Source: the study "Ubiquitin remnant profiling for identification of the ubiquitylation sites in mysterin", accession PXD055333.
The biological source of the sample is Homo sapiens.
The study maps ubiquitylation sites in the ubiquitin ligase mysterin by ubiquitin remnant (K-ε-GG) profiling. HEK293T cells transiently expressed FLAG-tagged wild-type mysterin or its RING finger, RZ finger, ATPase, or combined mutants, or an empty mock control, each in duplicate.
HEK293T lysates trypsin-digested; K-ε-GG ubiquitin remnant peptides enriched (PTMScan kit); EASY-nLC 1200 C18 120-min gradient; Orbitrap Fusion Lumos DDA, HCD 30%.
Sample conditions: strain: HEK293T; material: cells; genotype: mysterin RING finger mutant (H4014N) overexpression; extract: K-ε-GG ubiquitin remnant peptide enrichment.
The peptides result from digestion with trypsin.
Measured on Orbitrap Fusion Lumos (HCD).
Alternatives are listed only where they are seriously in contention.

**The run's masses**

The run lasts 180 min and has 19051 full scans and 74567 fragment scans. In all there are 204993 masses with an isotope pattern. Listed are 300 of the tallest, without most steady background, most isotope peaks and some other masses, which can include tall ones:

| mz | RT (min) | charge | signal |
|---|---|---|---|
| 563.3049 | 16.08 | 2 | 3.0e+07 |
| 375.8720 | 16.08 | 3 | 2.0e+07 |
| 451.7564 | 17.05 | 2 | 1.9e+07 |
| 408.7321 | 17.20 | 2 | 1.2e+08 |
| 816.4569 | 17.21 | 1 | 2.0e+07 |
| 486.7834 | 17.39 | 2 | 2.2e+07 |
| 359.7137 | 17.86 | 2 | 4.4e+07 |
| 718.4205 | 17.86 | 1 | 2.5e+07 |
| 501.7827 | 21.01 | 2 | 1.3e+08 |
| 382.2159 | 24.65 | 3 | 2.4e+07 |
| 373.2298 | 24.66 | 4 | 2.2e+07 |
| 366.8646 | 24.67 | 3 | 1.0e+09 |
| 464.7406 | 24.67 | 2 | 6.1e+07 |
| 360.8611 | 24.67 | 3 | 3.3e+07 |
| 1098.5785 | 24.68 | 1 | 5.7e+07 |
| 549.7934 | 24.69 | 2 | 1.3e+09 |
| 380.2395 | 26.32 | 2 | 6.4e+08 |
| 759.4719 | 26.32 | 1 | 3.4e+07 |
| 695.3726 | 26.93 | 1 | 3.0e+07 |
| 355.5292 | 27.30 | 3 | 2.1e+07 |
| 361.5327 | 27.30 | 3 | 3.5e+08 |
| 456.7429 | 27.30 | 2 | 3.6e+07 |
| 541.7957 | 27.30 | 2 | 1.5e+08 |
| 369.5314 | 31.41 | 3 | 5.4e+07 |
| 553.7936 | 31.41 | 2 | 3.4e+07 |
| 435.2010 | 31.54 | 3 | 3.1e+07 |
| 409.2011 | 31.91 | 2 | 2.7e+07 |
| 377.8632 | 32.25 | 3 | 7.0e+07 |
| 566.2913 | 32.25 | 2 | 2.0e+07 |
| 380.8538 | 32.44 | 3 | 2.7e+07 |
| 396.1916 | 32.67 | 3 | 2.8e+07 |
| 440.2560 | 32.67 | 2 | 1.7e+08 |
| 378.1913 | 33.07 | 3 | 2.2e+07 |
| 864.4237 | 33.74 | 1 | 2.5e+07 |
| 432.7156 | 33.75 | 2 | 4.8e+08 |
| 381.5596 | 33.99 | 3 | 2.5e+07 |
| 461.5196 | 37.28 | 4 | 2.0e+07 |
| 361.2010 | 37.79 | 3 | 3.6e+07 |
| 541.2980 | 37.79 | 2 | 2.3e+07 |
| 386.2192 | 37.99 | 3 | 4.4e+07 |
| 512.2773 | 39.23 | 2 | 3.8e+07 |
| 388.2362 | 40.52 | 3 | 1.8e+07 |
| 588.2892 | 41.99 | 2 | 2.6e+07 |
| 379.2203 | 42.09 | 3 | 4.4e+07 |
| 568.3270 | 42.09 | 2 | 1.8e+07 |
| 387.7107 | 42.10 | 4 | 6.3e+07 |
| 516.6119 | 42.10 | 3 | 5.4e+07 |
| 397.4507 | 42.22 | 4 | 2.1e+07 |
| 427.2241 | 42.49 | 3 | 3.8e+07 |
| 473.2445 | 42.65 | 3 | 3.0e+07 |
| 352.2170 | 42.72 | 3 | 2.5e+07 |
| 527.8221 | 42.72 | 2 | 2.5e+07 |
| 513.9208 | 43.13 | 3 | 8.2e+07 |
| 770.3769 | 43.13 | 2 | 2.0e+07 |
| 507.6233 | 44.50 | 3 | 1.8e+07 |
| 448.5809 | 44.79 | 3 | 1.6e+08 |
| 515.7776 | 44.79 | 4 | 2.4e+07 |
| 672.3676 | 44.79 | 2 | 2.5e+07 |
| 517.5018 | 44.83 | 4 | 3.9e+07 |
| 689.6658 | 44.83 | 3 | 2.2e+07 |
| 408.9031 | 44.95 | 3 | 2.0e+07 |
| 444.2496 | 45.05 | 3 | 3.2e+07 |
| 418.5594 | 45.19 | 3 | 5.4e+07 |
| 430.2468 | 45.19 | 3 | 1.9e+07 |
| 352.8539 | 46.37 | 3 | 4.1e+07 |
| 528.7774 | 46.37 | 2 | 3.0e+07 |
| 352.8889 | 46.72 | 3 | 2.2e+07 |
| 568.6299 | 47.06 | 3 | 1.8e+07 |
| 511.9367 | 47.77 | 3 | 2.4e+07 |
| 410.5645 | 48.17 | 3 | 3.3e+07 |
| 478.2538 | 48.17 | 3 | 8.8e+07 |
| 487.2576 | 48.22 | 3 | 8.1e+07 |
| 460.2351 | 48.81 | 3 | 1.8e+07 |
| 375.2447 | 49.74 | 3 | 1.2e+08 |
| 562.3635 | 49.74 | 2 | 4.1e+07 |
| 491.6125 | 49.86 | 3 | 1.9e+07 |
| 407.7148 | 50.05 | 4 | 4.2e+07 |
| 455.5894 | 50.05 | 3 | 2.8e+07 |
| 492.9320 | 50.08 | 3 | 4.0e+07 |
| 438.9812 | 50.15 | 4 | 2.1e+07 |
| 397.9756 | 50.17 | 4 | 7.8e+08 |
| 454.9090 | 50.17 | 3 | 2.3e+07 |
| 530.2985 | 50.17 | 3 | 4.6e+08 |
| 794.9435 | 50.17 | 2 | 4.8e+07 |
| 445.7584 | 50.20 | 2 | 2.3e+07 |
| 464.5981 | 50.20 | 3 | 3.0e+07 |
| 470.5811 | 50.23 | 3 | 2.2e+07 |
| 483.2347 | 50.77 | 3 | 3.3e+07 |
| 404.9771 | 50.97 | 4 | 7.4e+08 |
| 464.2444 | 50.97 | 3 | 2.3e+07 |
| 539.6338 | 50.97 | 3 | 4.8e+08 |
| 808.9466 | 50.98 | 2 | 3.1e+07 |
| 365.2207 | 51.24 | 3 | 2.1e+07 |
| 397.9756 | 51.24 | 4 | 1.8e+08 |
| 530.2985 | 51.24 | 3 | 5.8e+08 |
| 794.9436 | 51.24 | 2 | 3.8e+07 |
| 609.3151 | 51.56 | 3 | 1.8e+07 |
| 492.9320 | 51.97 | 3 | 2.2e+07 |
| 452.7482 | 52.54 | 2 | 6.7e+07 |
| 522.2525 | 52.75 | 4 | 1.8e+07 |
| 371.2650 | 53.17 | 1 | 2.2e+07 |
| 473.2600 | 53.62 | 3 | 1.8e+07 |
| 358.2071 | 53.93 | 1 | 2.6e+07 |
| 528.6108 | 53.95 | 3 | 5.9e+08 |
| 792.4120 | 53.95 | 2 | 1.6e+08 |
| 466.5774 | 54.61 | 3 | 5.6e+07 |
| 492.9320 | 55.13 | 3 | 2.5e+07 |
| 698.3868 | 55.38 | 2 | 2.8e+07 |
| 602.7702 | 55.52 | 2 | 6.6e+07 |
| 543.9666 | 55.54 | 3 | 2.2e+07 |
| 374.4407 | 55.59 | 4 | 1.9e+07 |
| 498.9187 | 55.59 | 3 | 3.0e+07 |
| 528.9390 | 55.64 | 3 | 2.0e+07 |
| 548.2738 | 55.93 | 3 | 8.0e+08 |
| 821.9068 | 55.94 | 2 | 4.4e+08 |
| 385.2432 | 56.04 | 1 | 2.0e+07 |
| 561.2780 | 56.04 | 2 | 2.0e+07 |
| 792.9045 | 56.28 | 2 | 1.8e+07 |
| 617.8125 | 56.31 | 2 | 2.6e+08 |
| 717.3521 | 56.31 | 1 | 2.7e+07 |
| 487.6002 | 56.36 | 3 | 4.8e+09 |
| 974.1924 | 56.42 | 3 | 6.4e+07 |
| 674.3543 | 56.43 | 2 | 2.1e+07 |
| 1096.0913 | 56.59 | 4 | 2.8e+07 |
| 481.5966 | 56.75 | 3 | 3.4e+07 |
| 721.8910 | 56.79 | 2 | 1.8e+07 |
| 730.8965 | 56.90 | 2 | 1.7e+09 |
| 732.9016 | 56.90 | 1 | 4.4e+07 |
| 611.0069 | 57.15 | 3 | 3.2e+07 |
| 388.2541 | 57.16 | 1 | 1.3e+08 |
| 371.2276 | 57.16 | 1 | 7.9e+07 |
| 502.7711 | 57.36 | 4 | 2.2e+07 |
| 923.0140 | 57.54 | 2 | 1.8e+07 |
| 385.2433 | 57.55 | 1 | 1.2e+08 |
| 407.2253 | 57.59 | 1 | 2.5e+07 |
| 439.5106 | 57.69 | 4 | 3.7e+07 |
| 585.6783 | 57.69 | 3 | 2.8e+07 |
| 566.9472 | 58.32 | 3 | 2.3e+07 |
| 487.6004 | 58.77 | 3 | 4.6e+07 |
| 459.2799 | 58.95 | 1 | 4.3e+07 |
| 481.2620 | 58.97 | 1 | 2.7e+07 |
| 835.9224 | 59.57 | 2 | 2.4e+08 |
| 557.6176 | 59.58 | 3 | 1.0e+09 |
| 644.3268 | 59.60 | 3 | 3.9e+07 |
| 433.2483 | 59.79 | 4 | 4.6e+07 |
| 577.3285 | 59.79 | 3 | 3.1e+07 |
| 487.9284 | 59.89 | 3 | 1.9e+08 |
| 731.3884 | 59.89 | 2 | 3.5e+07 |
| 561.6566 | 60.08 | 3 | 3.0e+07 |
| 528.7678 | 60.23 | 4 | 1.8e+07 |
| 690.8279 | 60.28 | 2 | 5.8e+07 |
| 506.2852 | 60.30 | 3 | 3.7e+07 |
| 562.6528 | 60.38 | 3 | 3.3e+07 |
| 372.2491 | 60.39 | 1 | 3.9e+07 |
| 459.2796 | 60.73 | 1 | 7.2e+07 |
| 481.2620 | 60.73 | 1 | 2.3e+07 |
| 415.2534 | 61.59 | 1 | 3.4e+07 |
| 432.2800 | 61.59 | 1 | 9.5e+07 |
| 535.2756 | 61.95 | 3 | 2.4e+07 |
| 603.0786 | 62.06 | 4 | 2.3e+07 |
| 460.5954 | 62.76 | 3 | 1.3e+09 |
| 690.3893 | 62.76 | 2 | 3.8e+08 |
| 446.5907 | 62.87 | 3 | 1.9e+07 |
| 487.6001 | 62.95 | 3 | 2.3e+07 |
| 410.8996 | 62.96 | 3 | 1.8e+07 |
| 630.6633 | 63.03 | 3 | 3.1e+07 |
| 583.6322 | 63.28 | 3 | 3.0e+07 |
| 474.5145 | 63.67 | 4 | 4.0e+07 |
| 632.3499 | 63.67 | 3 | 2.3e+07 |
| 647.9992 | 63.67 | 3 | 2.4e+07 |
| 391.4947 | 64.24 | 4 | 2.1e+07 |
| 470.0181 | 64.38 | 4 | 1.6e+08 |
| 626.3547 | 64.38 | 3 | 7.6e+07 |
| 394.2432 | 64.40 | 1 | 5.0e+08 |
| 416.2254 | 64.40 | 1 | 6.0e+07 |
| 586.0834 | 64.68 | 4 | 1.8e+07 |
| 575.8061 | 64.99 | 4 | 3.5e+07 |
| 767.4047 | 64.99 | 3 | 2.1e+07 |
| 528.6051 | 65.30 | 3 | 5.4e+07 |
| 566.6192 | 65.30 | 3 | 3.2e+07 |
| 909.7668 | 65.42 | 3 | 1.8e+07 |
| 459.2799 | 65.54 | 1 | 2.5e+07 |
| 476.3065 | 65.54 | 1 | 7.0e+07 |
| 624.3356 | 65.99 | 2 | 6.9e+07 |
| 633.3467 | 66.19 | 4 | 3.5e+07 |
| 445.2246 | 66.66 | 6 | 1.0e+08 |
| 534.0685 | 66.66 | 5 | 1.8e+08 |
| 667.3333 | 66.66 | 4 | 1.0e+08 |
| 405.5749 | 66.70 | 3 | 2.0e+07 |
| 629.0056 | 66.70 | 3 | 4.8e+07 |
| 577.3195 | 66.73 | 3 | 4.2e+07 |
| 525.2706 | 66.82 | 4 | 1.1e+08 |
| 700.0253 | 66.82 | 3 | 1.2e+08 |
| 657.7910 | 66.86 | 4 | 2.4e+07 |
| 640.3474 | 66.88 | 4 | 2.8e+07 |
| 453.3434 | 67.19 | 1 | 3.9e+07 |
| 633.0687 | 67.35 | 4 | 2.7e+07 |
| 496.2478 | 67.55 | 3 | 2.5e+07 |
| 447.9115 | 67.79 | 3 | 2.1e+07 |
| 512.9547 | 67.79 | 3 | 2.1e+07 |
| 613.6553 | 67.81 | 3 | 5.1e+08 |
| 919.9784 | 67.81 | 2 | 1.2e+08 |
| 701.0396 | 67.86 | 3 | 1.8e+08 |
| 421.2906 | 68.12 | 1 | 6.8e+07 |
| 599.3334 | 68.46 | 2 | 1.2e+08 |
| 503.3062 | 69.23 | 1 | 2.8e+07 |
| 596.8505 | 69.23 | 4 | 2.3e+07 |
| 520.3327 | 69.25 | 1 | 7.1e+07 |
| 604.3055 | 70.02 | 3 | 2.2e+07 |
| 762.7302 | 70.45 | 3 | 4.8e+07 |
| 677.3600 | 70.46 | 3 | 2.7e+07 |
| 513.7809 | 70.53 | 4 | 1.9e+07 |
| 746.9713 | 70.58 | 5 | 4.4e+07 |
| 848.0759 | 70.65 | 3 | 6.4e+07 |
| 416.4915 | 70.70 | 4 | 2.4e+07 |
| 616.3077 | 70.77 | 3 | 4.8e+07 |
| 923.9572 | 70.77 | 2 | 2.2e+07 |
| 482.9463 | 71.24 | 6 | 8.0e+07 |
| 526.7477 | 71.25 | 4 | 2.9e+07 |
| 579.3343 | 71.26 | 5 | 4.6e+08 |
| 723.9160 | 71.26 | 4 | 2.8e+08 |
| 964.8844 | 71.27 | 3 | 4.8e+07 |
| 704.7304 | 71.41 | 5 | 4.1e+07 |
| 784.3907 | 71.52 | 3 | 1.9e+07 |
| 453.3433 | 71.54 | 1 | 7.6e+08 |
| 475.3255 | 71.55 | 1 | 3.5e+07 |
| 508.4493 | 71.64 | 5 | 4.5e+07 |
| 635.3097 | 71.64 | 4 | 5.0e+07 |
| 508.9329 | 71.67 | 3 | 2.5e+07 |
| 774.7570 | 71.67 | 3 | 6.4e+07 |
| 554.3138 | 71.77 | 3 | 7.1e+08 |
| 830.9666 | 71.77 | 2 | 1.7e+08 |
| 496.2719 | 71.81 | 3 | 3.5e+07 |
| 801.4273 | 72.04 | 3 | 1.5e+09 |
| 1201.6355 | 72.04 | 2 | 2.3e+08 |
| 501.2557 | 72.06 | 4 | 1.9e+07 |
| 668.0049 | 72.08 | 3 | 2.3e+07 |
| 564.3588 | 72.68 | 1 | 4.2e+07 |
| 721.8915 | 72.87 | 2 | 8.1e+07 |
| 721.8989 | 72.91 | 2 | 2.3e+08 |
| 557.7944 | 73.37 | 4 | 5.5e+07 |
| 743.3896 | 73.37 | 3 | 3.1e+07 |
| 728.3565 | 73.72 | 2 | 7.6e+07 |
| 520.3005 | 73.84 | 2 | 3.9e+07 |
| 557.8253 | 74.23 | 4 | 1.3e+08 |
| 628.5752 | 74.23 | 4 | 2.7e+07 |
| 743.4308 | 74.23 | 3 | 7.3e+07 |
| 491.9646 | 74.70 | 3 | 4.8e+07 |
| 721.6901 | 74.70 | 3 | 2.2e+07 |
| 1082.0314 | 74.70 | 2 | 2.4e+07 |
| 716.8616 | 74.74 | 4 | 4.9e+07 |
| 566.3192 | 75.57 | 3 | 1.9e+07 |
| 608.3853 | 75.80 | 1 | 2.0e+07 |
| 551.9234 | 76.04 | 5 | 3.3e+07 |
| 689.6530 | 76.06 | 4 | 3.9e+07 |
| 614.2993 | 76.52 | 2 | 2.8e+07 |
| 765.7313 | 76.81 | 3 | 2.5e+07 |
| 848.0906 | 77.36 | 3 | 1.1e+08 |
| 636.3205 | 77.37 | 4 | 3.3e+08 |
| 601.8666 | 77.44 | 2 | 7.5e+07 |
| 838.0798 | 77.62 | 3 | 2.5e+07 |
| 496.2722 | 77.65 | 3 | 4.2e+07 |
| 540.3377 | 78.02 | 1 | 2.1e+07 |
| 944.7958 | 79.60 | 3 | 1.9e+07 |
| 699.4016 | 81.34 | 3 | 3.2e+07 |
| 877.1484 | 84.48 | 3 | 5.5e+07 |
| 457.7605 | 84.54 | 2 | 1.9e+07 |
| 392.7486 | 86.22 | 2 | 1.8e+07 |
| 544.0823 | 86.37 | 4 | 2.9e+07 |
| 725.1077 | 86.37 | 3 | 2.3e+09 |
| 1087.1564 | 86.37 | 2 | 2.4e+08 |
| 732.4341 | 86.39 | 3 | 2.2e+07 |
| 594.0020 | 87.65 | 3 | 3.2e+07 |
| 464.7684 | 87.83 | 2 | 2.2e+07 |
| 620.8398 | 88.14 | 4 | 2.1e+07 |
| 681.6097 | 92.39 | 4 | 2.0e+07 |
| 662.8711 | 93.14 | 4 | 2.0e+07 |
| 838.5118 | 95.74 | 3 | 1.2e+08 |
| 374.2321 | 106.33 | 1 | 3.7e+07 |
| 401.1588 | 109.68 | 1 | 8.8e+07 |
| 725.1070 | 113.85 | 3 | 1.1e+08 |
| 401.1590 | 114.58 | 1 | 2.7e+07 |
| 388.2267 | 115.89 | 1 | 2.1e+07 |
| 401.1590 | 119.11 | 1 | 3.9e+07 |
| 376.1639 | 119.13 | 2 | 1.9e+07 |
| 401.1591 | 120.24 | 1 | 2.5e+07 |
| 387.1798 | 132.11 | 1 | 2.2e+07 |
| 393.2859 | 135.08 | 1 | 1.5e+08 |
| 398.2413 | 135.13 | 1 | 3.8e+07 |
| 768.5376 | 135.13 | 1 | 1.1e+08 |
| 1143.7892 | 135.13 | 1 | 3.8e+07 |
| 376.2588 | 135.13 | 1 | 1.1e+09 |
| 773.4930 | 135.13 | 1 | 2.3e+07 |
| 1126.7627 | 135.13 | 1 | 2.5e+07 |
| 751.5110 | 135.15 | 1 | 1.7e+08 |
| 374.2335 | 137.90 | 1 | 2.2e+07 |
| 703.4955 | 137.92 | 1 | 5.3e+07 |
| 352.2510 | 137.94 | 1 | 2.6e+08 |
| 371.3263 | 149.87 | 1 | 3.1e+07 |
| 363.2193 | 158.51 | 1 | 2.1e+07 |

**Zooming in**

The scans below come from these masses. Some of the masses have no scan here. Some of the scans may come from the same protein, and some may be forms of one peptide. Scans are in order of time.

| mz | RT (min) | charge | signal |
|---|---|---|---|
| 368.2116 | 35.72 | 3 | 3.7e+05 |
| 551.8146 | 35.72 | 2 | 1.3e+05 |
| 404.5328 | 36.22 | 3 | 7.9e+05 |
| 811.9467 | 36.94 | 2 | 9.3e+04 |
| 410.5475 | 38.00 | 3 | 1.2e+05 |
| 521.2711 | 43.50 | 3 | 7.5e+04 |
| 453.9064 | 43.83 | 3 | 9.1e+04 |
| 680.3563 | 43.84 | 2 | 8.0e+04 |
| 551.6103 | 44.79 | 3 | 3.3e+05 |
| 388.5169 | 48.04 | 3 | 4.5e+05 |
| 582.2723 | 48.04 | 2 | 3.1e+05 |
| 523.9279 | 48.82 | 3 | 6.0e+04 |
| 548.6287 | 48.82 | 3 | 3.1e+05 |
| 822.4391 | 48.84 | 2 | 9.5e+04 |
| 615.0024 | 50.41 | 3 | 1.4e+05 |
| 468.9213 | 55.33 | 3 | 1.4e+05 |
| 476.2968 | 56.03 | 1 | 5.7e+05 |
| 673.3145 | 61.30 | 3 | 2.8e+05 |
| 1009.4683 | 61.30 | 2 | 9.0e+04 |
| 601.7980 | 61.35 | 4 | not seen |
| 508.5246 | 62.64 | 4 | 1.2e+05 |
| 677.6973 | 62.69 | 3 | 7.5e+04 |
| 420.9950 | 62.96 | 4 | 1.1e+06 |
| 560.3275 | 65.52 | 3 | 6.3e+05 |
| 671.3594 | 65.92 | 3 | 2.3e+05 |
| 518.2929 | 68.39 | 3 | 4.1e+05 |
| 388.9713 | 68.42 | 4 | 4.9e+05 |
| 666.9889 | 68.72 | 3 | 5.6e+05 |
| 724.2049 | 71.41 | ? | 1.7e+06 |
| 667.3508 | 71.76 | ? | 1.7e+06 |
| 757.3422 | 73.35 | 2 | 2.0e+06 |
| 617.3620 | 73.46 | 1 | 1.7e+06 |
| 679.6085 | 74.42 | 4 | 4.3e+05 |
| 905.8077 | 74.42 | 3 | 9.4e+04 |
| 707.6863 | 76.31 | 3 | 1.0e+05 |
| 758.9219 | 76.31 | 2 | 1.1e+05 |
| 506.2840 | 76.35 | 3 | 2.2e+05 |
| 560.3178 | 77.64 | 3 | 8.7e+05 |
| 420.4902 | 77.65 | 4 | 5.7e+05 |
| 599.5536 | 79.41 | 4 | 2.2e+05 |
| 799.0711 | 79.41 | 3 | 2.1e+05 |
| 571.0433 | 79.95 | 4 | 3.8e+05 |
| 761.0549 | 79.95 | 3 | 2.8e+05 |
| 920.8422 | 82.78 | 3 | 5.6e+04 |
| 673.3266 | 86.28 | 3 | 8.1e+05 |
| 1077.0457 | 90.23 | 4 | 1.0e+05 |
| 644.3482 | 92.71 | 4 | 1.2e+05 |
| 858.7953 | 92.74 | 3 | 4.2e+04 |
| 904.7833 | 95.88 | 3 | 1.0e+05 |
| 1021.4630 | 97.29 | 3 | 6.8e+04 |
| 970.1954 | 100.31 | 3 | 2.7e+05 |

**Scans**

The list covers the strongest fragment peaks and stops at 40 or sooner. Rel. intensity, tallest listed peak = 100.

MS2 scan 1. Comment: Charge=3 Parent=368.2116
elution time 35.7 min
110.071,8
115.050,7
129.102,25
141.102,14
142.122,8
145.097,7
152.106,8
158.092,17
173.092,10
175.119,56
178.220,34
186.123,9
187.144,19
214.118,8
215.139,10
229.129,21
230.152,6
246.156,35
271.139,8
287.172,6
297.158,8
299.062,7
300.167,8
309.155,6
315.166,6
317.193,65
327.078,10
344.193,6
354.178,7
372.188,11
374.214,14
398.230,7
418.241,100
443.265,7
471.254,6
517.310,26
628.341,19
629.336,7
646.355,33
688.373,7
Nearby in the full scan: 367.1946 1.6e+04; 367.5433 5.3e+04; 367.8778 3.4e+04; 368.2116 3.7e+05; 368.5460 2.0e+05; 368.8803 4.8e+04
Ions assigned: {"145.10": "TA-CO internal", "158.09": "y1-NH3", "173.09": "TA internal", "175.12": "y1", "187.14": "a2", "215.14": "b2", "229.13": "y2-NH3", "246.16": "y2", "300.17": "y3-NH3", "315.17": "y6-NH3++", "317.19": "y3", "344.19": "TK[GG] internal", "354.18": "K[GG]E-H2O internal", "372.19": "K[GG]E internal", "418.24": "y4", "471.25": "K[GG]EV internal", "517.31": "y5", "628.34": "y6-H2O", "646.36": "y6"}
Best match: LTK[GG]EVTAAR (0.99)
Protein: Pre-mRNA-processing factor 19 (PRPF19, Q9UMS4)

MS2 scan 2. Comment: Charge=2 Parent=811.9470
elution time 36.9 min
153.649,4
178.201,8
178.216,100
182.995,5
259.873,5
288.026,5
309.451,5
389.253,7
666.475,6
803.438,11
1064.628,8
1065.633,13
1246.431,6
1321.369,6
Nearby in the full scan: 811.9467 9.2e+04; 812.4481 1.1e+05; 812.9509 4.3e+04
Ions assigned: {"389.25": "y2", "803.44": "precursor-NH3++", "1064.63": "y9"}
Best match: EDSVKPGAHLTVK[GG]K (0.55); or EDSVKPGAHLTVKK[GG] (0.05); or other (0.40)
These differ only in where the modification sits.
Protein: Heterogeneous nuclear ribonucleoprotein A3 (HNRNPA3, P51991), if the peptide is right

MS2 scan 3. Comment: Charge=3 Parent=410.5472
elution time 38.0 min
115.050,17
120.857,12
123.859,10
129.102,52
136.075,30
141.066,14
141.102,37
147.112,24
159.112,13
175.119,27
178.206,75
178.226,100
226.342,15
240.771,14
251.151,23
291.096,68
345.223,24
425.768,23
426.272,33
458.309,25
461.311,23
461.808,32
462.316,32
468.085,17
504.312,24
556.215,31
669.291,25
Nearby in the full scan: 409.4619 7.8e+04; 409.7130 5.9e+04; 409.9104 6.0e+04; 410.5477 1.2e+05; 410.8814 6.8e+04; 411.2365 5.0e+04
Ions assigned: no assignments
Best match: unidentified

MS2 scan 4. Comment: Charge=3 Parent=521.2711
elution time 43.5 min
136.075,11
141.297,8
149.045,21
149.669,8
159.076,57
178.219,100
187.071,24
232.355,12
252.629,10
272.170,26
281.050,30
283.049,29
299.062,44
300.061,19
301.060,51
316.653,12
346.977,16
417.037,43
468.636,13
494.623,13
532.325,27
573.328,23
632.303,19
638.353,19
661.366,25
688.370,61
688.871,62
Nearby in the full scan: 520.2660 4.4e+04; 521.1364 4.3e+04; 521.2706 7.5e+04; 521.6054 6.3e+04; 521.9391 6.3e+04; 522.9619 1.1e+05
Ions assigned: {"159.08": "a2", "187.07": "b2", "272.17": "y2", "532.33": "y4", "573.33": "y8++", "661.37": "y5", "688.37": "y10++", "688.87": "y10++ isotope"}
Best match: DATEKNK[GG]EFLPR (0.55); or DATEK[GG]NKEFLPR (0.35)
These differ only in where the modification sits.
Protein: WD repeat-containing protein 75 (WDR75, Q8IWA0)

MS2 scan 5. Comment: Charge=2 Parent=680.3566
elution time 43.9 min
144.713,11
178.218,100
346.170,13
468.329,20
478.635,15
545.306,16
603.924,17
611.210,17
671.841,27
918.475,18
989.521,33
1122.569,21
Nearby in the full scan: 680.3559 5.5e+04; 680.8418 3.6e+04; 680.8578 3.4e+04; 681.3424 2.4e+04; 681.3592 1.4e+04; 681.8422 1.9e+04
Ions assigned: {"545.31": "y4", "671.84": "precursor-NH3++", "918.48": "y6", "989.52": "y7"}
Best match: LEQAMK[GG]EIQR (0.90)
Protein: Nucleoprotein TPR (TPR, P12270)

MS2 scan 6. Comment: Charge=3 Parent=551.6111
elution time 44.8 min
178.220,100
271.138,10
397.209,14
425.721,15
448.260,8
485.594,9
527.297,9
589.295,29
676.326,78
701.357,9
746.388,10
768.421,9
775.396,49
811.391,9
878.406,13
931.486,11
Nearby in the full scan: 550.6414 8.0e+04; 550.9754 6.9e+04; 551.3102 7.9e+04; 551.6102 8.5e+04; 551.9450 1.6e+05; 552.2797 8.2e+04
Ions assigned: {"589.30": "y5", "676.33": "y6", "775.40": "y7", "931.49": "y9"}
Best match: HPNMK[GG]GVVSGEVER (0.90)
Protein: CCAAT/enhancer-binding protein zeta (CEBPZ, Q03701)

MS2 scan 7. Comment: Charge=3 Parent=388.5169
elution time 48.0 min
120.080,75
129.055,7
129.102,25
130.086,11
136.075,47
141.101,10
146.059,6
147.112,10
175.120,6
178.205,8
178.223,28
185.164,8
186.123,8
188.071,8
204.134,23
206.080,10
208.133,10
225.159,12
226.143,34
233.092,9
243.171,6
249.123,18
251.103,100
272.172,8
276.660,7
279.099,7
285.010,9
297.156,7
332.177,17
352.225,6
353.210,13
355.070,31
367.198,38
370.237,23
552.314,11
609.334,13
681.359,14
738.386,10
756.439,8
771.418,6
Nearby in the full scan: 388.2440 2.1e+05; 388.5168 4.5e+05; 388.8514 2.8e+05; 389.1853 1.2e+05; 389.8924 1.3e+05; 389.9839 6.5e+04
Ions assigned: {"120.08": "immonium F", "129.10": "y1-H2O", "130.09": "y1-NH3", "136.08": "immonium Y", "147.11": "y1", "186.12": "y2-H2O", "204.13": "y2", "251.10": "a2", "279.10": "b2", "367.20": "y3", "609.33": "y4", "738.39": "y5"}
Best match: DYFEK[GG]YGK (0.99)
Protein: Heterogeneous nuclear ribonucleoprotein A3 (HNRNPA3, P51991)

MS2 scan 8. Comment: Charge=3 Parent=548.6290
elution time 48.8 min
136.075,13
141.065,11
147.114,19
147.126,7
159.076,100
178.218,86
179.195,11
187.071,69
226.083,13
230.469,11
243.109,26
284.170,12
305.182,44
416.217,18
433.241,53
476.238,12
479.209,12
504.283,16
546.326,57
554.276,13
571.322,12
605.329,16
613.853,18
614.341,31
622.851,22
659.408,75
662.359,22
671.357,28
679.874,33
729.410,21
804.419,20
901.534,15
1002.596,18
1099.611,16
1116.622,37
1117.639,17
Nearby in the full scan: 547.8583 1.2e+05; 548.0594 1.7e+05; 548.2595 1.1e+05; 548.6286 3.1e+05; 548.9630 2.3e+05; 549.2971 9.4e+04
Ions assigned: {"147.11": "y1", "159.08": "a2", "187.07": "b2", "243.11": "NQ internal", "305.18": "y3", "416.22": "y4-NH3", "433.24": "y4", "546.33": "y5", "571.32": "NTK[GG]L internal", "613.85": "y10-H2O++", "614.34": "y10-NH3++", "622.85": "y10++", "659.41": "y6", "671.36": "y11-NH3++", "679.87": "y11++", "729.41": "y12++", "1002.60": "y8", "1099.61": "y9-NH3"}
Best match: DAVNQNTK[GG]LLQSAK (0.99)
Protein: Eukaryotic elongation factor 2 kinase (EEF2K, O00418)

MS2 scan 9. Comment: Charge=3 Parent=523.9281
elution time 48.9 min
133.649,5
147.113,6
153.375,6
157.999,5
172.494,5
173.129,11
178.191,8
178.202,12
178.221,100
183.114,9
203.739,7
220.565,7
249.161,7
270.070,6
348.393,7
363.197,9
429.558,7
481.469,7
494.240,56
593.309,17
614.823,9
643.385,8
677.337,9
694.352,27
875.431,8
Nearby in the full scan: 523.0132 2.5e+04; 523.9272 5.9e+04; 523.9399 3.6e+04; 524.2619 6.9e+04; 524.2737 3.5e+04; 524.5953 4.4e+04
Ions assigned: {"363.20": "y3", "494.24": "y4", "593.31": "y5", "677.34": "b5", "694.35": "y6", "875.43": "y8-H2O"}
Best match: ASEK[GG]FAQTVMTSR (0.90)
Protein: Interleukin-1 receptor-associated kinase 4 (IRAK4, Q9NWZ3)

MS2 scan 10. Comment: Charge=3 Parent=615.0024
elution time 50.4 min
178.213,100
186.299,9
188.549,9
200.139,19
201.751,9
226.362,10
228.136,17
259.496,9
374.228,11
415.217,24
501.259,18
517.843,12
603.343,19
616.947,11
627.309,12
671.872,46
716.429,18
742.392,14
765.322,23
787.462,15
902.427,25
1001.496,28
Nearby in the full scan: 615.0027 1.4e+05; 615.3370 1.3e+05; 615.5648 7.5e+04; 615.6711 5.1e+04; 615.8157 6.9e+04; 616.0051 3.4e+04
Ions assigned: {"415.22": "EAIT internal", "501.26": "b5", "603.34": "y5", "627.31": "PSK[GG]EA internal", "671.87": "y11++", "716.43": "y6", "787.46": "y7"}
Best match: TANTLPSK[GG]EAITVQQK (0.90)
Protein: Interleukin-1 receptor-associated kinase 4 (IRAK4, Q9NWZ3)

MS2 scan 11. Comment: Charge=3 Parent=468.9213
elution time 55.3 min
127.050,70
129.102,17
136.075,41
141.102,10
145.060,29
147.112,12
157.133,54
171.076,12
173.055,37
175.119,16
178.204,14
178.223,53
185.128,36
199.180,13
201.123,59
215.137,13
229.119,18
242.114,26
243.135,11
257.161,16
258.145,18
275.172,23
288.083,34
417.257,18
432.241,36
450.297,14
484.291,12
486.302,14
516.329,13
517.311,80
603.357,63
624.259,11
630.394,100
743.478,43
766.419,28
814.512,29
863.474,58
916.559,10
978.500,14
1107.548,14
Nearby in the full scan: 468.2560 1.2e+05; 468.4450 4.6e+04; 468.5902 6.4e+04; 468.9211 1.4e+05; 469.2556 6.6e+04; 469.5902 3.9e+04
Ions assigned: {"136.08": "immonium Y", "157.13": "a2", "175.12": "y1", "185.13": "b2", "417.26": "y2", "432.24": "y6++", "516.33": "y3", "603.36": "y4", "766.42": "y5", "863.47": "y6", "978.50": "y7", "1107.55": "y8"}
Best match: IAIEDPYSVK[GG]R (0.99)
Protein: Terminal uridylyltransferase 7 (TUT7, Q5VYS8)

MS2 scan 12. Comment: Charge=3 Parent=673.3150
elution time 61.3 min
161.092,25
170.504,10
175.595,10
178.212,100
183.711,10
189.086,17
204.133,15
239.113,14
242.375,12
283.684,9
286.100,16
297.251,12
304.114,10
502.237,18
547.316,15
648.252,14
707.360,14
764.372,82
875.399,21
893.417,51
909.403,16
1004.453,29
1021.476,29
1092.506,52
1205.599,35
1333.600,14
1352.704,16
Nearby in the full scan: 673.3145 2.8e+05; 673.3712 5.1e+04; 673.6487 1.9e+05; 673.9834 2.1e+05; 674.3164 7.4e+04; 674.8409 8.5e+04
Ions assigned: {"161.09": "a2", "189.09": "b2", "204.13": "y2", "286.10": "b3-H2O", "304.11": "b3", "502.24": "y8-H2O++", "547.32": "y4", "648.25": "b6-H2O", "707.36": "y5", "764.37": "y6", "875.40": "y7-H2O", "893.42": "y7", "909.40": "b8-NH3", "1004.45": "y8-NH3", "1021.48": "y8", "1092.51": "y9", "1205.60": "y10"}
Best match: TSDFNTFLAQEGC[Carbamidomethyl]TK[GG]GK (0.99)
Protein: Cysteine and histidine-rich domain-containing protein 1 (CHORDC1, Q9UHD1)

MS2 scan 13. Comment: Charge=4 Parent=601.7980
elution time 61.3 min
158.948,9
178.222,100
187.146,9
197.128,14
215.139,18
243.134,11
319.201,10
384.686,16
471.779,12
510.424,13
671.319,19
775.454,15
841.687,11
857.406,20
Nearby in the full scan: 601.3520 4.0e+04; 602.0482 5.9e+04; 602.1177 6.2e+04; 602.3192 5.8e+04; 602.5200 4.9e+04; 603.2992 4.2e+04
Ions assigned: {"243.13": "y3++", "384.69": "y6++", "671.32": "y5"}
Best match: TQK[GG]TPPGLQHEYAAPADYFR (0.60); or other (0.40)
Protein: Nucleoporin p58/p45 (NUP58, Q9BVL2), if the peptide is right

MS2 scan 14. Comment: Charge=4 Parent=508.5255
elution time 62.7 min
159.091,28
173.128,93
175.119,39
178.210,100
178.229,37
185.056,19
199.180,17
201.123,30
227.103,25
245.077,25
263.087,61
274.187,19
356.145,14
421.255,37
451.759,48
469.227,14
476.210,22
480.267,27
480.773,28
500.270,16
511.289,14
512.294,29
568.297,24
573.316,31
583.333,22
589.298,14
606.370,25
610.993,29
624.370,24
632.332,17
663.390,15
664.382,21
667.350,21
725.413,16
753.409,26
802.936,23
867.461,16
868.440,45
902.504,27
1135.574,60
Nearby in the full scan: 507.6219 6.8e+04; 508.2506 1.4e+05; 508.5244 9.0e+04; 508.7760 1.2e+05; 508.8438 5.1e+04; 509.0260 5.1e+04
Ions assigned: {"173.13": "a2", "175.12": "y1", "201.12": "b2", "356.15": "PEE internal", "469.23": "PEEL internal", "568.30": "y8++", "610.99": "y14+++", "632.33": "y9++", "667.35": "y4", "802.94": "y12++", "867.46": "y13++", "1135.57": "y8"}
Best match: TVPEELVKPEELSK[GG]YR (0.90)
Protein: Pre-mRNA-processing factor 19 (PRPF19, Q9UMS4)

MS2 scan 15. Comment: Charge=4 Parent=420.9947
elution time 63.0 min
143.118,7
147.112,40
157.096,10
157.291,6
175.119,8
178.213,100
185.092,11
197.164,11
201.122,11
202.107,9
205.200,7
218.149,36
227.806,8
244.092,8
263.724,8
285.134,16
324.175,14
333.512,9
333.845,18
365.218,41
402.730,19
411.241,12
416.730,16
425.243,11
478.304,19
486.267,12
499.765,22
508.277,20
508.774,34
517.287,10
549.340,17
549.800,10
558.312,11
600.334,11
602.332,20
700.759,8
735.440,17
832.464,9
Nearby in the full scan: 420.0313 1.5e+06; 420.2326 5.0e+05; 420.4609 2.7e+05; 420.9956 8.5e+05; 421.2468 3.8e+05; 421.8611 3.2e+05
Ions assigned: {"147.11": "y1", "157.10": "PS-CO internal", "185.09": "PS internal", "201.12": "y2-NH3", "218.15": "y2", "285.13": "HF internal", "365.22": "y3", "416.73": "b7-NH3++", "425.24": "b7++", "478.30": "y4", "508.28": "b9-H2O++", "508.77": "b9-NH3++", "517.29": "b9++", "549.34": "y5", "549.80": "y10-H2O++", "558.31": "b10-NH3++", "602.33": "b11++", "735.44": "y7"}
Best match: KLSVHFHPSVALFAK (0.99)
Protein: CCAAT/enhancer-binding protein zeta (CEBPZ, Q03701)

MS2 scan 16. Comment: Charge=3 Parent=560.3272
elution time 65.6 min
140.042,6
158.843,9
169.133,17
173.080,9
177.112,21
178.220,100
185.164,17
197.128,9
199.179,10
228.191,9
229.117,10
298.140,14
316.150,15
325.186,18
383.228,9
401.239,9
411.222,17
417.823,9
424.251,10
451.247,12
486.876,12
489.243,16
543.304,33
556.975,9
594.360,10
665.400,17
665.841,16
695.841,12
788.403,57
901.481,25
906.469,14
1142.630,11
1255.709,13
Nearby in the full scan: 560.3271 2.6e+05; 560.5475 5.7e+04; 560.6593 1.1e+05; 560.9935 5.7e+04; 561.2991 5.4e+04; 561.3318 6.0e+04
Ions assigned: {"169.13": "a2", "197.13": "b2", "325.19": "b3", "424.25": "b4", "451.25": "y7++", "489.24": "y4", "543.30": "y9++", "594.36": "b6", "665.40": "b7", "788.40": "y6", "901.48": "y7", "1142.63": "y10", "1255.71": "y11"}
Best match: PVQVIGALIGK[GG]QEGR (0.99)
Protein: COP9 signalosome complex subunit 6 (COPS6, Q7L5N1)

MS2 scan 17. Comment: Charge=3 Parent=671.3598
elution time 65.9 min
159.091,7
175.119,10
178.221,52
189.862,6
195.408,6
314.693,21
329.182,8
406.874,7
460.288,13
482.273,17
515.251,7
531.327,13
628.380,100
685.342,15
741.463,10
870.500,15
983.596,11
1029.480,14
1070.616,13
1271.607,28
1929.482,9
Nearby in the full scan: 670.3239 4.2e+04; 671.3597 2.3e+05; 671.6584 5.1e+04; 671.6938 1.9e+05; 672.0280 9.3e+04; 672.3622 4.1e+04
Ions assigned: {"159.09": "immonium W", "314.69": "y5++", "329.18": "b3", "460.29": "y3", "482.27": "PAAK[GG] internal", "515.25": "b9++", "531.33": "y4", "628.38": "y5", "685.34": "b6", "741.46": "y6", "870.50": "y7", "983.60": "y8", "1029.48": "b9", "1070.62": "y9", "1271.61": "b11"}
Best match: KAEPMQWASLELPAAK[GG]K (0.98)
Protein: Cysteine and histidine-rich domain-containing protein 1 (CHORDC1, Q9UHD1)

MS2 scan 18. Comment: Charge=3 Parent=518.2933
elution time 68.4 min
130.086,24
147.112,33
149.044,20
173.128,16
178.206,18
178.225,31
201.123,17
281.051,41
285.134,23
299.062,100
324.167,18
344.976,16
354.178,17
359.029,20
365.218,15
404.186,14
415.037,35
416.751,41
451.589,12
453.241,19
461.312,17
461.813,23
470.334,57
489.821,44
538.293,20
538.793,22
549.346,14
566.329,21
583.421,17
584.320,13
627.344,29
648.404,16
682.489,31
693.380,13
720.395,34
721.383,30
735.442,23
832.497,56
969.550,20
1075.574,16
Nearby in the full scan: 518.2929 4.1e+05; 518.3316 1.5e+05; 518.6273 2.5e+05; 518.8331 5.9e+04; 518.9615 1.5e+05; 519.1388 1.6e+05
Against scan 15, this peptide measures about 128.09 Da lighter. The peaks in common include scan 15's y1, y3, y5 and y7. Moved by the same mass, divided by the ion's charge: scan 15's b9++ to 453.24 (b8++ here), b11++ to 538.29 (b10++ here).
Ions assigned: {"130.09": "y1-NH3", "147.11": "y1", "173.13": "a2", "201.12": "b2", "285.13": "HF internal", "324.17": "SVH internal", "365.22": "y3", "416.75": "y8++", "451.59": "y12+++", "453.24": "b8++", "538.29": "b10++", "538.79": "b10++ isotope", "549.35": "y5", "584.32": "b5", "627.34": "y11++", "648.40": "y6", "693.38": "a6", "720.40": "y13++", "721.38": "b6", "735.44": "y7", "832.50": "y8", "969.55": "y9", "1075.57": "b10"}
Best match: LSVHFHPSVALFAK (0.99)
Protein: CCAAT/enhancer-binding protein zeta (CEBPZ, Q03701)

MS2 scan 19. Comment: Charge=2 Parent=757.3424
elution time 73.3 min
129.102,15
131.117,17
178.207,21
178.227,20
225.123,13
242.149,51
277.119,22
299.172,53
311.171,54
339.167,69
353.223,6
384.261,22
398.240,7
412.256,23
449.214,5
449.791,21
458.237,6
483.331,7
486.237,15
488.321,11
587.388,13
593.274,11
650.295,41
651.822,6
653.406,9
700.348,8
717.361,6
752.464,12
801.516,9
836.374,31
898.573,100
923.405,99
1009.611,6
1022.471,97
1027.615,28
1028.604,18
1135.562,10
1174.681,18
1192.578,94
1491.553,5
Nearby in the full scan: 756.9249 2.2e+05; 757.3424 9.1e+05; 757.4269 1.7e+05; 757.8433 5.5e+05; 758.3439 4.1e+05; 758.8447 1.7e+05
Ions assigned: no assignments
Best match: not identified

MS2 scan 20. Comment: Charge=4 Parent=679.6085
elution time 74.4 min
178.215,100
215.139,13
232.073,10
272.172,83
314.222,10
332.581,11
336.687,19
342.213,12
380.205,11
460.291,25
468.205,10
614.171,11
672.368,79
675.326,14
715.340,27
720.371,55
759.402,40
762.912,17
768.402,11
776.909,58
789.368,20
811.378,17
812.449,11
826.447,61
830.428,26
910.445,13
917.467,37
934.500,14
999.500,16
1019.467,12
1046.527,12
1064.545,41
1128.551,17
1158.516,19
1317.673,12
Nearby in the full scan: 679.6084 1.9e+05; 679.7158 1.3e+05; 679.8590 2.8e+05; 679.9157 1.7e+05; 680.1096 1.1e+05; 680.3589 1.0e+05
Ions assigned: {"215.14": "TI internal", "314.22": "a2", "336.69": "y6++", "342.21": "b2", "380.21": "y7++", "460.29": "y4", "672.37": "y6", "720.37": "b12++", "759.40": "y7", "768.40": "b13-NH3++", "776.91": "b13++", "826.45": "b14++", "830.43": "y8", "917.47": "y9", "934.50": "b16-H2O++", "1046.53": "y10-H2O", "1064.55": "y10", "1128.55": "b20++"}
Best match: K[GG]VTSVVFHPSQDLVFSASPDATIR (0.90)
Protein: Pre-mRNA-processing factor 19 (PRPF19, Q9UMS4)

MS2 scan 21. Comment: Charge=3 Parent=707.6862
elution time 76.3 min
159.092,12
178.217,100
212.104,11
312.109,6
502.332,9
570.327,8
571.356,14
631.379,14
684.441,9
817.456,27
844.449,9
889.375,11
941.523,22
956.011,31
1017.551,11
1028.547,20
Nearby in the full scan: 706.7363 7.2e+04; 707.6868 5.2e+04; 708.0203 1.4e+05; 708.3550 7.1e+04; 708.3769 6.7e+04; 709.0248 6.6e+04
Ions assigned: {"159.09": "immonium W", "212.10": "b2", "502.33": "y3", "631.38": "y4", "817.46": "y5", "889.38": "b8"}
Best match: NPLFC[Carbamidomethyl]GAENTSLWELK[GG]K (0.85); or other (0.15)
Protein: CCAAT/enhancer-binding protein zeta (CEBPZ, Q03701)

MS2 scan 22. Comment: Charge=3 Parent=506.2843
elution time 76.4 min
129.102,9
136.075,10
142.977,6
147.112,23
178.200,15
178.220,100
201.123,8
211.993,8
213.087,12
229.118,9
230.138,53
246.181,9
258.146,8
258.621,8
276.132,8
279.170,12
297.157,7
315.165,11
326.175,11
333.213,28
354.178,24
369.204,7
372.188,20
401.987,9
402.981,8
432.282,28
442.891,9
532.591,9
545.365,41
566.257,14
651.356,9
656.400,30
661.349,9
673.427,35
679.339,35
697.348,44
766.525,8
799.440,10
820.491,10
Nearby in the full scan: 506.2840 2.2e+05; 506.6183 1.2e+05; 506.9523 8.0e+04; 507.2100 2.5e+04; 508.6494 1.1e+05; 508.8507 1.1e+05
Ions assigned: {"129.10": "y1-H2O", "147.11": "y1", "201.12": "DI-CO internal", "213.09": "PD internal", "229.12": "DI internal", "246.18": "y2", "276.13": "FQ internal", "333.21": "y3", "354.18": "b2-H2O", "372.19": "b2", "432.28": "y4", "545.37": "y5", "566.26": "b4-H2O", "656.40": "y6-NH3", "673.43": "y6", "679.34": "b5-H2O", "697.35": "b5", "820.49": "y7"}
Best match: EK[GG]PDIFQLVSVK (0.99)
Protein: WD repeat-containing protein 75 (WDR75, Q8IWA0)

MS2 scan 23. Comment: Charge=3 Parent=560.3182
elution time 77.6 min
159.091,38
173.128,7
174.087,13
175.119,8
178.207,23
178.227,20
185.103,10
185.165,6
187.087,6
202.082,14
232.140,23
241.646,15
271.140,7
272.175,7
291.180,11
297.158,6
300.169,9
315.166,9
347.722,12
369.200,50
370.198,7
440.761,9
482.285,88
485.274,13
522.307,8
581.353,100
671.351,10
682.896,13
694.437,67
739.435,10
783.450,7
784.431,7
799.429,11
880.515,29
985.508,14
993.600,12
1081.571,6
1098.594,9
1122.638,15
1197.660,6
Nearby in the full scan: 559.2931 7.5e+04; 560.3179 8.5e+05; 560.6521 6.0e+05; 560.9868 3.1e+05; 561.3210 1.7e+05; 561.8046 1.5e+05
Ions assigned: {"159.09": "immonium W", "174.09": "a2", "175.12": "y1", "185.10": "y3++", "202.08": "b2", "232.14": "y2", "241.65": "y4++", "272.18": "LW-CO internal", "291.18": "y5++", "297.16": "b3-H2O", "300.17": "LW internal", "315.17": "b3", "347.72": "y6++", "369.20": "y3", "440.76": "y7++", "482.29": "y4", "485.27": "LK[GG]E internal", "522.31": "y12+++", "581.35": "y5", "671.35": "K[GG]ELW internal", "682.90": "y10++", "694.44": "y6", "739.44": "y11++", "799.43": "b6", "880.52": "y7", "985.51": "b7", "993.60": "y8", "1081.57": "b8-NH3", "1098.59": "b8", "1122.64": "y9", "1197.66": "b9"}
Best match: NSLK[GG]ELWLVIHGR (0.99)
Protein: Cytochrome b5 type B (CYB5B, O43169)

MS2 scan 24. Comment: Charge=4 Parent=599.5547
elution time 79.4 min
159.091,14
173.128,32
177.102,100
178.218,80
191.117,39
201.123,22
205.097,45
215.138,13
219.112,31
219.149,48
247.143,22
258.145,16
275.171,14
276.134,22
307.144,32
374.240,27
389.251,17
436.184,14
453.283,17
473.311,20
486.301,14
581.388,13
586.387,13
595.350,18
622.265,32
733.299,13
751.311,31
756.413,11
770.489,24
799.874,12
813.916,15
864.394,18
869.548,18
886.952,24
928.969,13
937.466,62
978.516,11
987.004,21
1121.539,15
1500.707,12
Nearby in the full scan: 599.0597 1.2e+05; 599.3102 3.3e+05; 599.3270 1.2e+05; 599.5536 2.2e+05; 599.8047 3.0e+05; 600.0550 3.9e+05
Ions assigned: {"177.10": "a2", "205.10": "b2", "258.15": "y2-NH3", "275.17": "y2", "276.13": "b3", "374.24": "y3", "473.31": "y4", "586.39": "y5", "886.95": "y14++", "928.97": "y15-NH3++", "937.47": "y15++", "987.00": "y16++"}
Best match: GFAFVTFDDHDTVDK[GG]IVVQK (0.90)
Protein: Heterogeneous nuclear ribonucleoprotein A3 (HNRNPA3, P51991)

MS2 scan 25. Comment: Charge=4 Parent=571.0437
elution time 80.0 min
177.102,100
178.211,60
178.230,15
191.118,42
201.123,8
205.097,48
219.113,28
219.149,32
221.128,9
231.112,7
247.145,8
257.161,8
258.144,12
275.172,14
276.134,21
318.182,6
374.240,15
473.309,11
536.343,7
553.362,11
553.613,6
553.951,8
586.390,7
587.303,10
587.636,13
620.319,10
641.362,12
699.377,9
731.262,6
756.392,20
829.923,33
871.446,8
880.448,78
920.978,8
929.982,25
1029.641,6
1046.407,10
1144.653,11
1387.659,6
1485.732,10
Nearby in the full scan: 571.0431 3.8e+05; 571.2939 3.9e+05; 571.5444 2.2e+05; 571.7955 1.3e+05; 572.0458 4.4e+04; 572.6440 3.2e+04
Against scan 24, the neutral mass is about 114.04 Da lighter. Recurring here: scan 24's b2, b3, y2, y3, y4 and y5. Shifted by that mass, divided by the ion's charge: that scan's y14++ to 829.92, y15++ to 880.45, y16++ to 929.98.
Ions assigned: {"177.10": "a2", "191.12": "FA-CO internal", "201.12": "VT internal", "205.10": "b2", "219.11": "FA internal", "219.15": "FV-CO internal", "247.15": "FV internal", "257.16": "y2-H2O", "258.14": "y2-NH3", "275.17": "y2", "276.13": "b3", "318.18": "AFV internal", "374.24": "y3", "473.31": "y4", "553.61": "y14+++", "553.95": "y14+++ isotope", "586.39": "y5", "587.30": "y15+++", "587.64": "y15+++ isotope", "620.32": "y16+++", "641.36": "y11++", "756.39": "y13++", "829.92": "y14++", "871.45": "y15-H2O++", "880.45": "y15++", "920.98": "y16-H2O++", "929.98": "y16++", "1144.65": "y10"}
Best match: GFAFVTFDDHDTVDKIVVQK (0.99)
Protein: Heterogeneous nuclear ribonucleoprotein A3 (HNRNPA3, P51991)

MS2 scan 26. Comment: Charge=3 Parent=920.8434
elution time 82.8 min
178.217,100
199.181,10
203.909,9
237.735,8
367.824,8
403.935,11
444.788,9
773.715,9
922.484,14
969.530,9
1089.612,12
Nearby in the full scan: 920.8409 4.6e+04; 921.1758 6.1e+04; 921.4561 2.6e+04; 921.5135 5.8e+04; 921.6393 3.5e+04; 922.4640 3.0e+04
Ions assigned: {"199.18": "a2", "969.53": "b10", "1089.61": "y10"}
Best match: ILTGGADKNVVVFDK[GG]SSEQILATLK (0.50); or ILTGGADK[GG]NVVVFDKSSEQILATLK (0.10); or other (0.40)
These differ only in where the modification sits.
Protein: Pre-mRNA-processing factor 19 (PRPF19, Q9UMS4), if the peptide is right

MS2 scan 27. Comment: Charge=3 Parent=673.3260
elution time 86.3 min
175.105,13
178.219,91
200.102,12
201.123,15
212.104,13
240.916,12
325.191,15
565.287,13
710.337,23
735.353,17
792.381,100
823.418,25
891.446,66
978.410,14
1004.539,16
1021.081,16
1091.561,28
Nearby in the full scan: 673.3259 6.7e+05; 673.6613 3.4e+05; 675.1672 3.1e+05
Ions assigned: {"175.11": "a2", "201.12": "LS internal", "735.35": "y5", "792.38": "y6", "891.45": "y7", "1004.54": "y8", "1091.56": "y9"}
Best match: TTDFSDFLSIVGC[Carbamidomethyl]TK[GG]GR (0.90)
Protein: Cysteine and histidine-rich domain-containing protein 1 (CHORDC1, Q9UHD1)

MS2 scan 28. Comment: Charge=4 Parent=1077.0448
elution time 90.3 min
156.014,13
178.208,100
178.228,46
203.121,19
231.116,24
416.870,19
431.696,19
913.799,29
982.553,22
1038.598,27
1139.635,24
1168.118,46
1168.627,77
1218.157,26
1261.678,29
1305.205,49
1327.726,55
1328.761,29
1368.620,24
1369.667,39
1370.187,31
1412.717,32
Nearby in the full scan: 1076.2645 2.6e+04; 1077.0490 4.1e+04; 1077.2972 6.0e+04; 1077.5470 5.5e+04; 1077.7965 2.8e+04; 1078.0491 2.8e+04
Ions assigned: {"203.12": "a2", "231.12": "b2", "1038.60": "y16++", "1139.64": "y18++", "1168.12": "y19++", "1168.63": "y19++ isotope", "1327.73": "y11", "1368.62": "b13"}
Best match: VMEPDPNSENIAAISQSSVGSDLFVFK[GG]PSEPRPLYIQK via the M+1 peak (0.55); or other (0.45)
Protein: WD repeat-containing protein 75 (WDR75, Q8IWA0), if the peptide is right

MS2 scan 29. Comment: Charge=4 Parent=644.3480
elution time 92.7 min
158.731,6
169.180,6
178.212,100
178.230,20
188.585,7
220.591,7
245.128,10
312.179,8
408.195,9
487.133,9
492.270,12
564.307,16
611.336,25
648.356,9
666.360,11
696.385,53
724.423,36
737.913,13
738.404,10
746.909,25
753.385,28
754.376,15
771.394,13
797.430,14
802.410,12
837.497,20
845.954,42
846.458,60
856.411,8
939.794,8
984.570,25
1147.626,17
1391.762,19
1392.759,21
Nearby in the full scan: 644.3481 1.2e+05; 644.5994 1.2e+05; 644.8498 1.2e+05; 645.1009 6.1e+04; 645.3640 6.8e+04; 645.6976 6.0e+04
Ions assigned: {"245.13": "PF internal", "312.18": "y2", "564.31": "y13+++", "611.34": "y4", "696.39": "y10++", "724.42": "y5", "737.91": "y11-H2O++", "738.40": "y11-NH3++", "746.91": "y11++", "753.39": "b7-H2O", "754.38": "b7-NH3", "771.39": "b7", "797.43": "y12++", "837.50": "y6", "845.95": "y13++", "846.46": "y13++ isotope", "984.57": "y7", "1147.63": "y8", "1391.76": "y10", "1392.76": "y10 isotope"}
Best match: QLLAEESLPTTPFYFILGK[GG]HR (0.99)
Protein: WD repeat-containing protein 75 (WDR75, Q8IWA0)

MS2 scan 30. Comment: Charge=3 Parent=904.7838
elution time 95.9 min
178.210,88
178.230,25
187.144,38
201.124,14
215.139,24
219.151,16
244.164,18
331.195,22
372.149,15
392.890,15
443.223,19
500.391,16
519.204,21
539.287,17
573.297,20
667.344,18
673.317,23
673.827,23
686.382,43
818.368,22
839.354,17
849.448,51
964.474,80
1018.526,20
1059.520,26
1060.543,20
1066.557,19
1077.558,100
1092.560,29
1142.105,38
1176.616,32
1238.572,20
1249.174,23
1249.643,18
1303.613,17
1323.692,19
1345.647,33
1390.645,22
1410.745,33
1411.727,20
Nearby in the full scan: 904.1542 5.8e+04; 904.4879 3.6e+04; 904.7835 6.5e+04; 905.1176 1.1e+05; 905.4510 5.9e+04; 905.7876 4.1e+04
Ions assigned: {"201.12": "LS internal", "244.16": "y2", "331.20": "y3", "372.15": "b4-H2O", "443.22": "EAK[GG] internal", "519.20": "b5", "539.29": "y9++", "573.30": "y5", "686.38": "y6", "849.45": "y7", "964.47": "y8", "1060.54": "y9-NH3", "1077.56": "y9", "1176.62": "y10", "1323.69": "y11", "1410.75": "y12"}
Best match: SSSQEVEAK[GG]ELSFVLDYINQSPK (0.99)
Protein: WD repeat-containing protein 75 (WDR75, Q8IWA0)

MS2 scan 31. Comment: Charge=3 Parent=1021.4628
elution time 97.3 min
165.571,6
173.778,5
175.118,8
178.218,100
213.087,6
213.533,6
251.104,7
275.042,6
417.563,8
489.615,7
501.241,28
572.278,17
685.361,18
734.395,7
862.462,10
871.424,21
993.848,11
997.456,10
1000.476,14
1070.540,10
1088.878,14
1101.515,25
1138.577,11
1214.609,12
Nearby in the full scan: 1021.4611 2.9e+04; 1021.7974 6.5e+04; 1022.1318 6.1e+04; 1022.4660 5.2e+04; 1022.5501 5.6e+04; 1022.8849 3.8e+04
Ions assigned: {"175.12": "y1", "213.09": "DP internal", "251.10": "a2", "501.24": "y4", "572.28": "y5", "685.36": "y6", "871.42": "y8", "1000.48": "y9", "1101.52": "y10", "1214.61": "y11"}
Best match: DYPSK[GG]MEYFFDPDVLTEGELAPNDR (0.90)
Protein: Terminal uridylyltransferase 7 (TUT7, Q5VYS8)

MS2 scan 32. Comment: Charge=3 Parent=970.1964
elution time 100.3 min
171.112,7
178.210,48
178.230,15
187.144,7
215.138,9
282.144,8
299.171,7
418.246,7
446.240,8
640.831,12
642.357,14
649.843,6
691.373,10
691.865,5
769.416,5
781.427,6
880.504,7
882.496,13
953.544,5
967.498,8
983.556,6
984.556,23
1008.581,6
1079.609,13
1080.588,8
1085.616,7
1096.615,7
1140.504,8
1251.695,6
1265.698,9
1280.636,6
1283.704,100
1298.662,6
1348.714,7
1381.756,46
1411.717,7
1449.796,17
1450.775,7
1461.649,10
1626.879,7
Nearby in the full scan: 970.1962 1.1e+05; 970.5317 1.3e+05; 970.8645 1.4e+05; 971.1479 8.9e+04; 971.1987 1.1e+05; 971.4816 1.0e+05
Ions assigned: {"171.11": "LG internal", "187.14": "a2", "215.14": "b2", "642.36": "y11++", "781.43": "PFYFIL internal", "983.56": "b8", "984.56": "y8", "1079.61": "b9-NH3", "1085.62": "y9", "1265.70": "y11-H2O", "1283.70": "y11", "1381.76": "b24++"}
Best match: LTPTSK[GG]QLLAEESLPTTPFYFILGK (0.90)
Protein: WD repeat-containing protein 75 (WDR75, Q8IWA0)

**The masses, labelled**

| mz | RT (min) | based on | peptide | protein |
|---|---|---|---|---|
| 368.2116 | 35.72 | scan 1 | LTK[GG]EVTAAR | PRPF19 |
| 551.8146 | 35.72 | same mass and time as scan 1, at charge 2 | LTK[GG]EVTAAR | PRPF19 |
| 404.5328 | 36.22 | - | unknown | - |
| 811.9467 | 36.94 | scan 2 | EDSVKPGAHLTVK[GG]K (uncertain) | HNRNPA3, if the peptide is right |
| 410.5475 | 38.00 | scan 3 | unknown | - |
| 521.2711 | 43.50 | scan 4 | DATEKNK[GG]EFLPR (site uncertain) | WDR75 |
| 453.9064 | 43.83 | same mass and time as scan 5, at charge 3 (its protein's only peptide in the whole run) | LEQAMK[GG]EIQR | TPR (rests on one peptide) |
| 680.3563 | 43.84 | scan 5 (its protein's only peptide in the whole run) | LEQAMK[GG]EIQR | TPR (rests on one peptide) |
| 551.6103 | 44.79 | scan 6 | HPNMK[GG]GVVSGEVER | CEBPZ |
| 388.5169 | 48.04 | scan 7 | DYFEK[GG]YGK | HNRNPA3 |
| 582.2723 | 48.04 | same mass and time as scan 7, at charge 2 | DYFEK[GG]YGK | HNRNPA3 |
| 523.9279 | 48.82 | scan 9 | ASEK[GG]FAQTVMTSR | IRAK4 |
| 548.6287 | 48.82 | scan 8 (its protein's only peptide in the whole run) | DAVNQNTK[GG]LLQSAK | EEF2K (rests on one peptide) |
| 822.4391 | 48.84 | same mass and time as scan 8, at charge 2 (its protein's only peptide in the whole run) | DAVNQNTK[GG]LLQSAK | EEF2K (rests on one peptide) |
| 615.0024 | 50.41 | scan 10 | TANTLPSK[GG]EAITVQQK | IRAK4 |
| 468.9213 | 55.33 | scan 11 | IAIEDPYSVK[GG]R | TUT7 |
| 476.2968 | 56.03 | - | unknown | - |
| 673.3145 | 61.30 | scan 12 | TSDFNTFLAQEGC[Carbamidomethyl]TK[GG]GK | CHORDC1 |
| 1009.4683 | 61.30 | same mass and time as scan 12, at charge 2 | TSDFNTFLAQEGC[Carbamidomethyl]TK[GG]GK | CHORDC1 |
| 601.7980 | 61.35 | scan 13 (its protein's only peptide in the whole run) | TQK[GG]TPPGLQHEYAAPADYFR (uncertain) | NUP58, if the peptide is right (rests on one peptide) |
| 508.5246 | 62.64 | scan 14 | TVPEELVKPEELSK[GG]YR | PRPF19 |
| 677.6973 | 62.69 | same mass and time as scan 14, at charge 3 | TVPEELVKPEELSK[GG]YR | PRPF19 |
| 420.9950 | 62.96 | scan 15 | KLSVHFHPSVALFAK | CEBPZ |
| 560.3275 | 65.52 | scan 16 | PVQVIGALIGK[GG]QEGR | COPS6 |
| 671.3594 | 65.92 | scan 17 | KAEPMQWASLELPAAK[GG]K | CHORDC1 |
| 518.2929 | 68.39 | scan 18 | LSVHFHPSVALFAK | CEBPZ |
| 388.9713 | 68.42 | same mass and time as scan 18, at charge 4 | LSVHFHPSVALFAK | CEBPZ |
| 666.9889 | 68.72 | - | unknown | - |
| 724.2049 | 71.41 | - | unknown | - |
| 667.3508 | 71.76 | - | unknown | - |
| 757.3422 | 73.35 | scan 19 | unknown | - |
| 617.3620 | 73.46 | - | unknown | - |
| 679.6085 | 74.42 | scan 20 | K[GG]VTSVVFHPSQDLVFSASPDATIR | PRPF19 |
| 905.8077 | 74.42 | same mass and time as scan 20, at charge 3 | K[GG]VTSVVFHPSQDLVFSASPDATIR | PRPF19 |
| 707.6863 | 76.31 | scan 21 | NPLFC[Carbamidomethyl]GAENTSLWELK[GG]K | CEBPZ |
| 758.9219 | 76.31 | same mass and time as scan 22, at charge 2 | EK[GG]PDIFQLVSVK | WDR75 |
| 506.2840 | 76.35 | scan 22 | EK[GG]PDIFQLVSVK | WDR75 |
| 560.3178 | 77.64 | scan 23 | NSLK[GG]ELWLVIHGR | CYB5B |
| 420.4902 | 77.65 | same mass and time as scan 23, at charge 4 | NSLK[GG]ELWLVIHGR | CYB5B |
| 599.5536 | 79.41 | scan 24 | GFAFVTFDDHDTVDK[GG]IVVQK | HNRNPA3 |
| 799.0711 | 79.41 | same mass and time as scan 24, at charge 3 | GFAFVTFDDHDTVDK[GG]IVVQK | HNRNPA3 |
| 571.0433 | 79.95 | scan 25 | GFAFVTFDDHDTVDKIVVQK | HNRNPA3 |
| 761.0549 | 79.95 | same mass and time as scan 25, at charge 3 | GFAFVTFDDHDTVDKIVVQK | HNRNPA3 |
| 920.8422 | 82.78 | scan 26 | ILTGGADKNVVVFDK[GG]SSEQILATLK (only a guess) | PRPF19, if the peptide is right |
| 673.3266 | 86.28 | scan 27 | TTDFSDFLSIVGC[Carbamidomethyl]TK[GG]GR | CHORDC1 |
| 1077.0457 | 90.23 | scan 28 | VMEPDPNSENIAAISQSSVGSDLFVFK[GG]PSEPRPLYIQK via the M+1 peak (uncertain) | WDR75, if the peptide is right |
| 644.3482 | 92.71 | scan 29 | QLLAEESLPTTPFYFILGK[GG]HR | WDR75 |
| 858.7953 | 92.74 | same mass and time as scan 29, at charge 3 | QLLAEESLPTTPFYFILGK[GG]HR | WDR75 |
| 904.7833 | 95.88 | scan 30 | SSSQEVEAK[GG]ELSFVLDYINQSPK | WDR75 |
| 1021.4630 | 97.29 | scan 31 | DYPSK[GG]MEYFFDPDVLTEGELAPNDR | TUT7 |
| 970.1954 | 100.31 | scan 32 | LTPTSK[GG]QLLAEESLPTTPFYFILGK | WDR75 |

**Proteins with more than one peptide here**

- Scans 1, 14 and 20: 3 peptides of Pre-mRNA-processing factor 19 (PRPF19, Q9UMS4). These scans cover residues 120-128, 193-208 and 266-289 of its 504 residues. Scan 26 may belong here too.
- Scans 4, 22, 29, 30 and 32: 5 peptides of WD repeat-containing protein 75 (WDR75, Q8IWA0). These scans cover residues 122-133, 137-159, 277-288 and 677-703 of its 830 residues. Scan 28 may belong here too.
- Scans 6, 15, 18 and 21: 4 peptides of CCAAT/enhancer-binding protein zeta (CEBPZ, Q03701). These scans cover residues 413-426 and 702-732 of its 1054 residues.
- Scans 7, 24 and 25: 2 peptides of Heterogeneous nuclear ribonucleoprotein A3 (HNRNPA3, P51991). These scans cover residues 144-151 and 168-187 of its 378 residues. Scan 2 may belong here too.
- Scans 9 and 10: 2 peptides of Interleukin-1 receptor-associated kinase 4 (IRAK4, Q9NWZ3). These scans cover residues 108-123 and 335-347 of its 460 residues.
- Scans 11 and 31: 2 peptides of Terminal uridylyltransferase 7 (TUT7, Q5VYS8). These scans cover residues 593-603 and 1321-1345 of its 1495 residues.
- Scans 12, 17 and 27: 3 peptides of Cysteine and histidine-rich domain-containing protein 1 (CHORDC1, Q9UHD1). These scans cover residues 47-63, 199-215 and 306-322 of its 332 residues.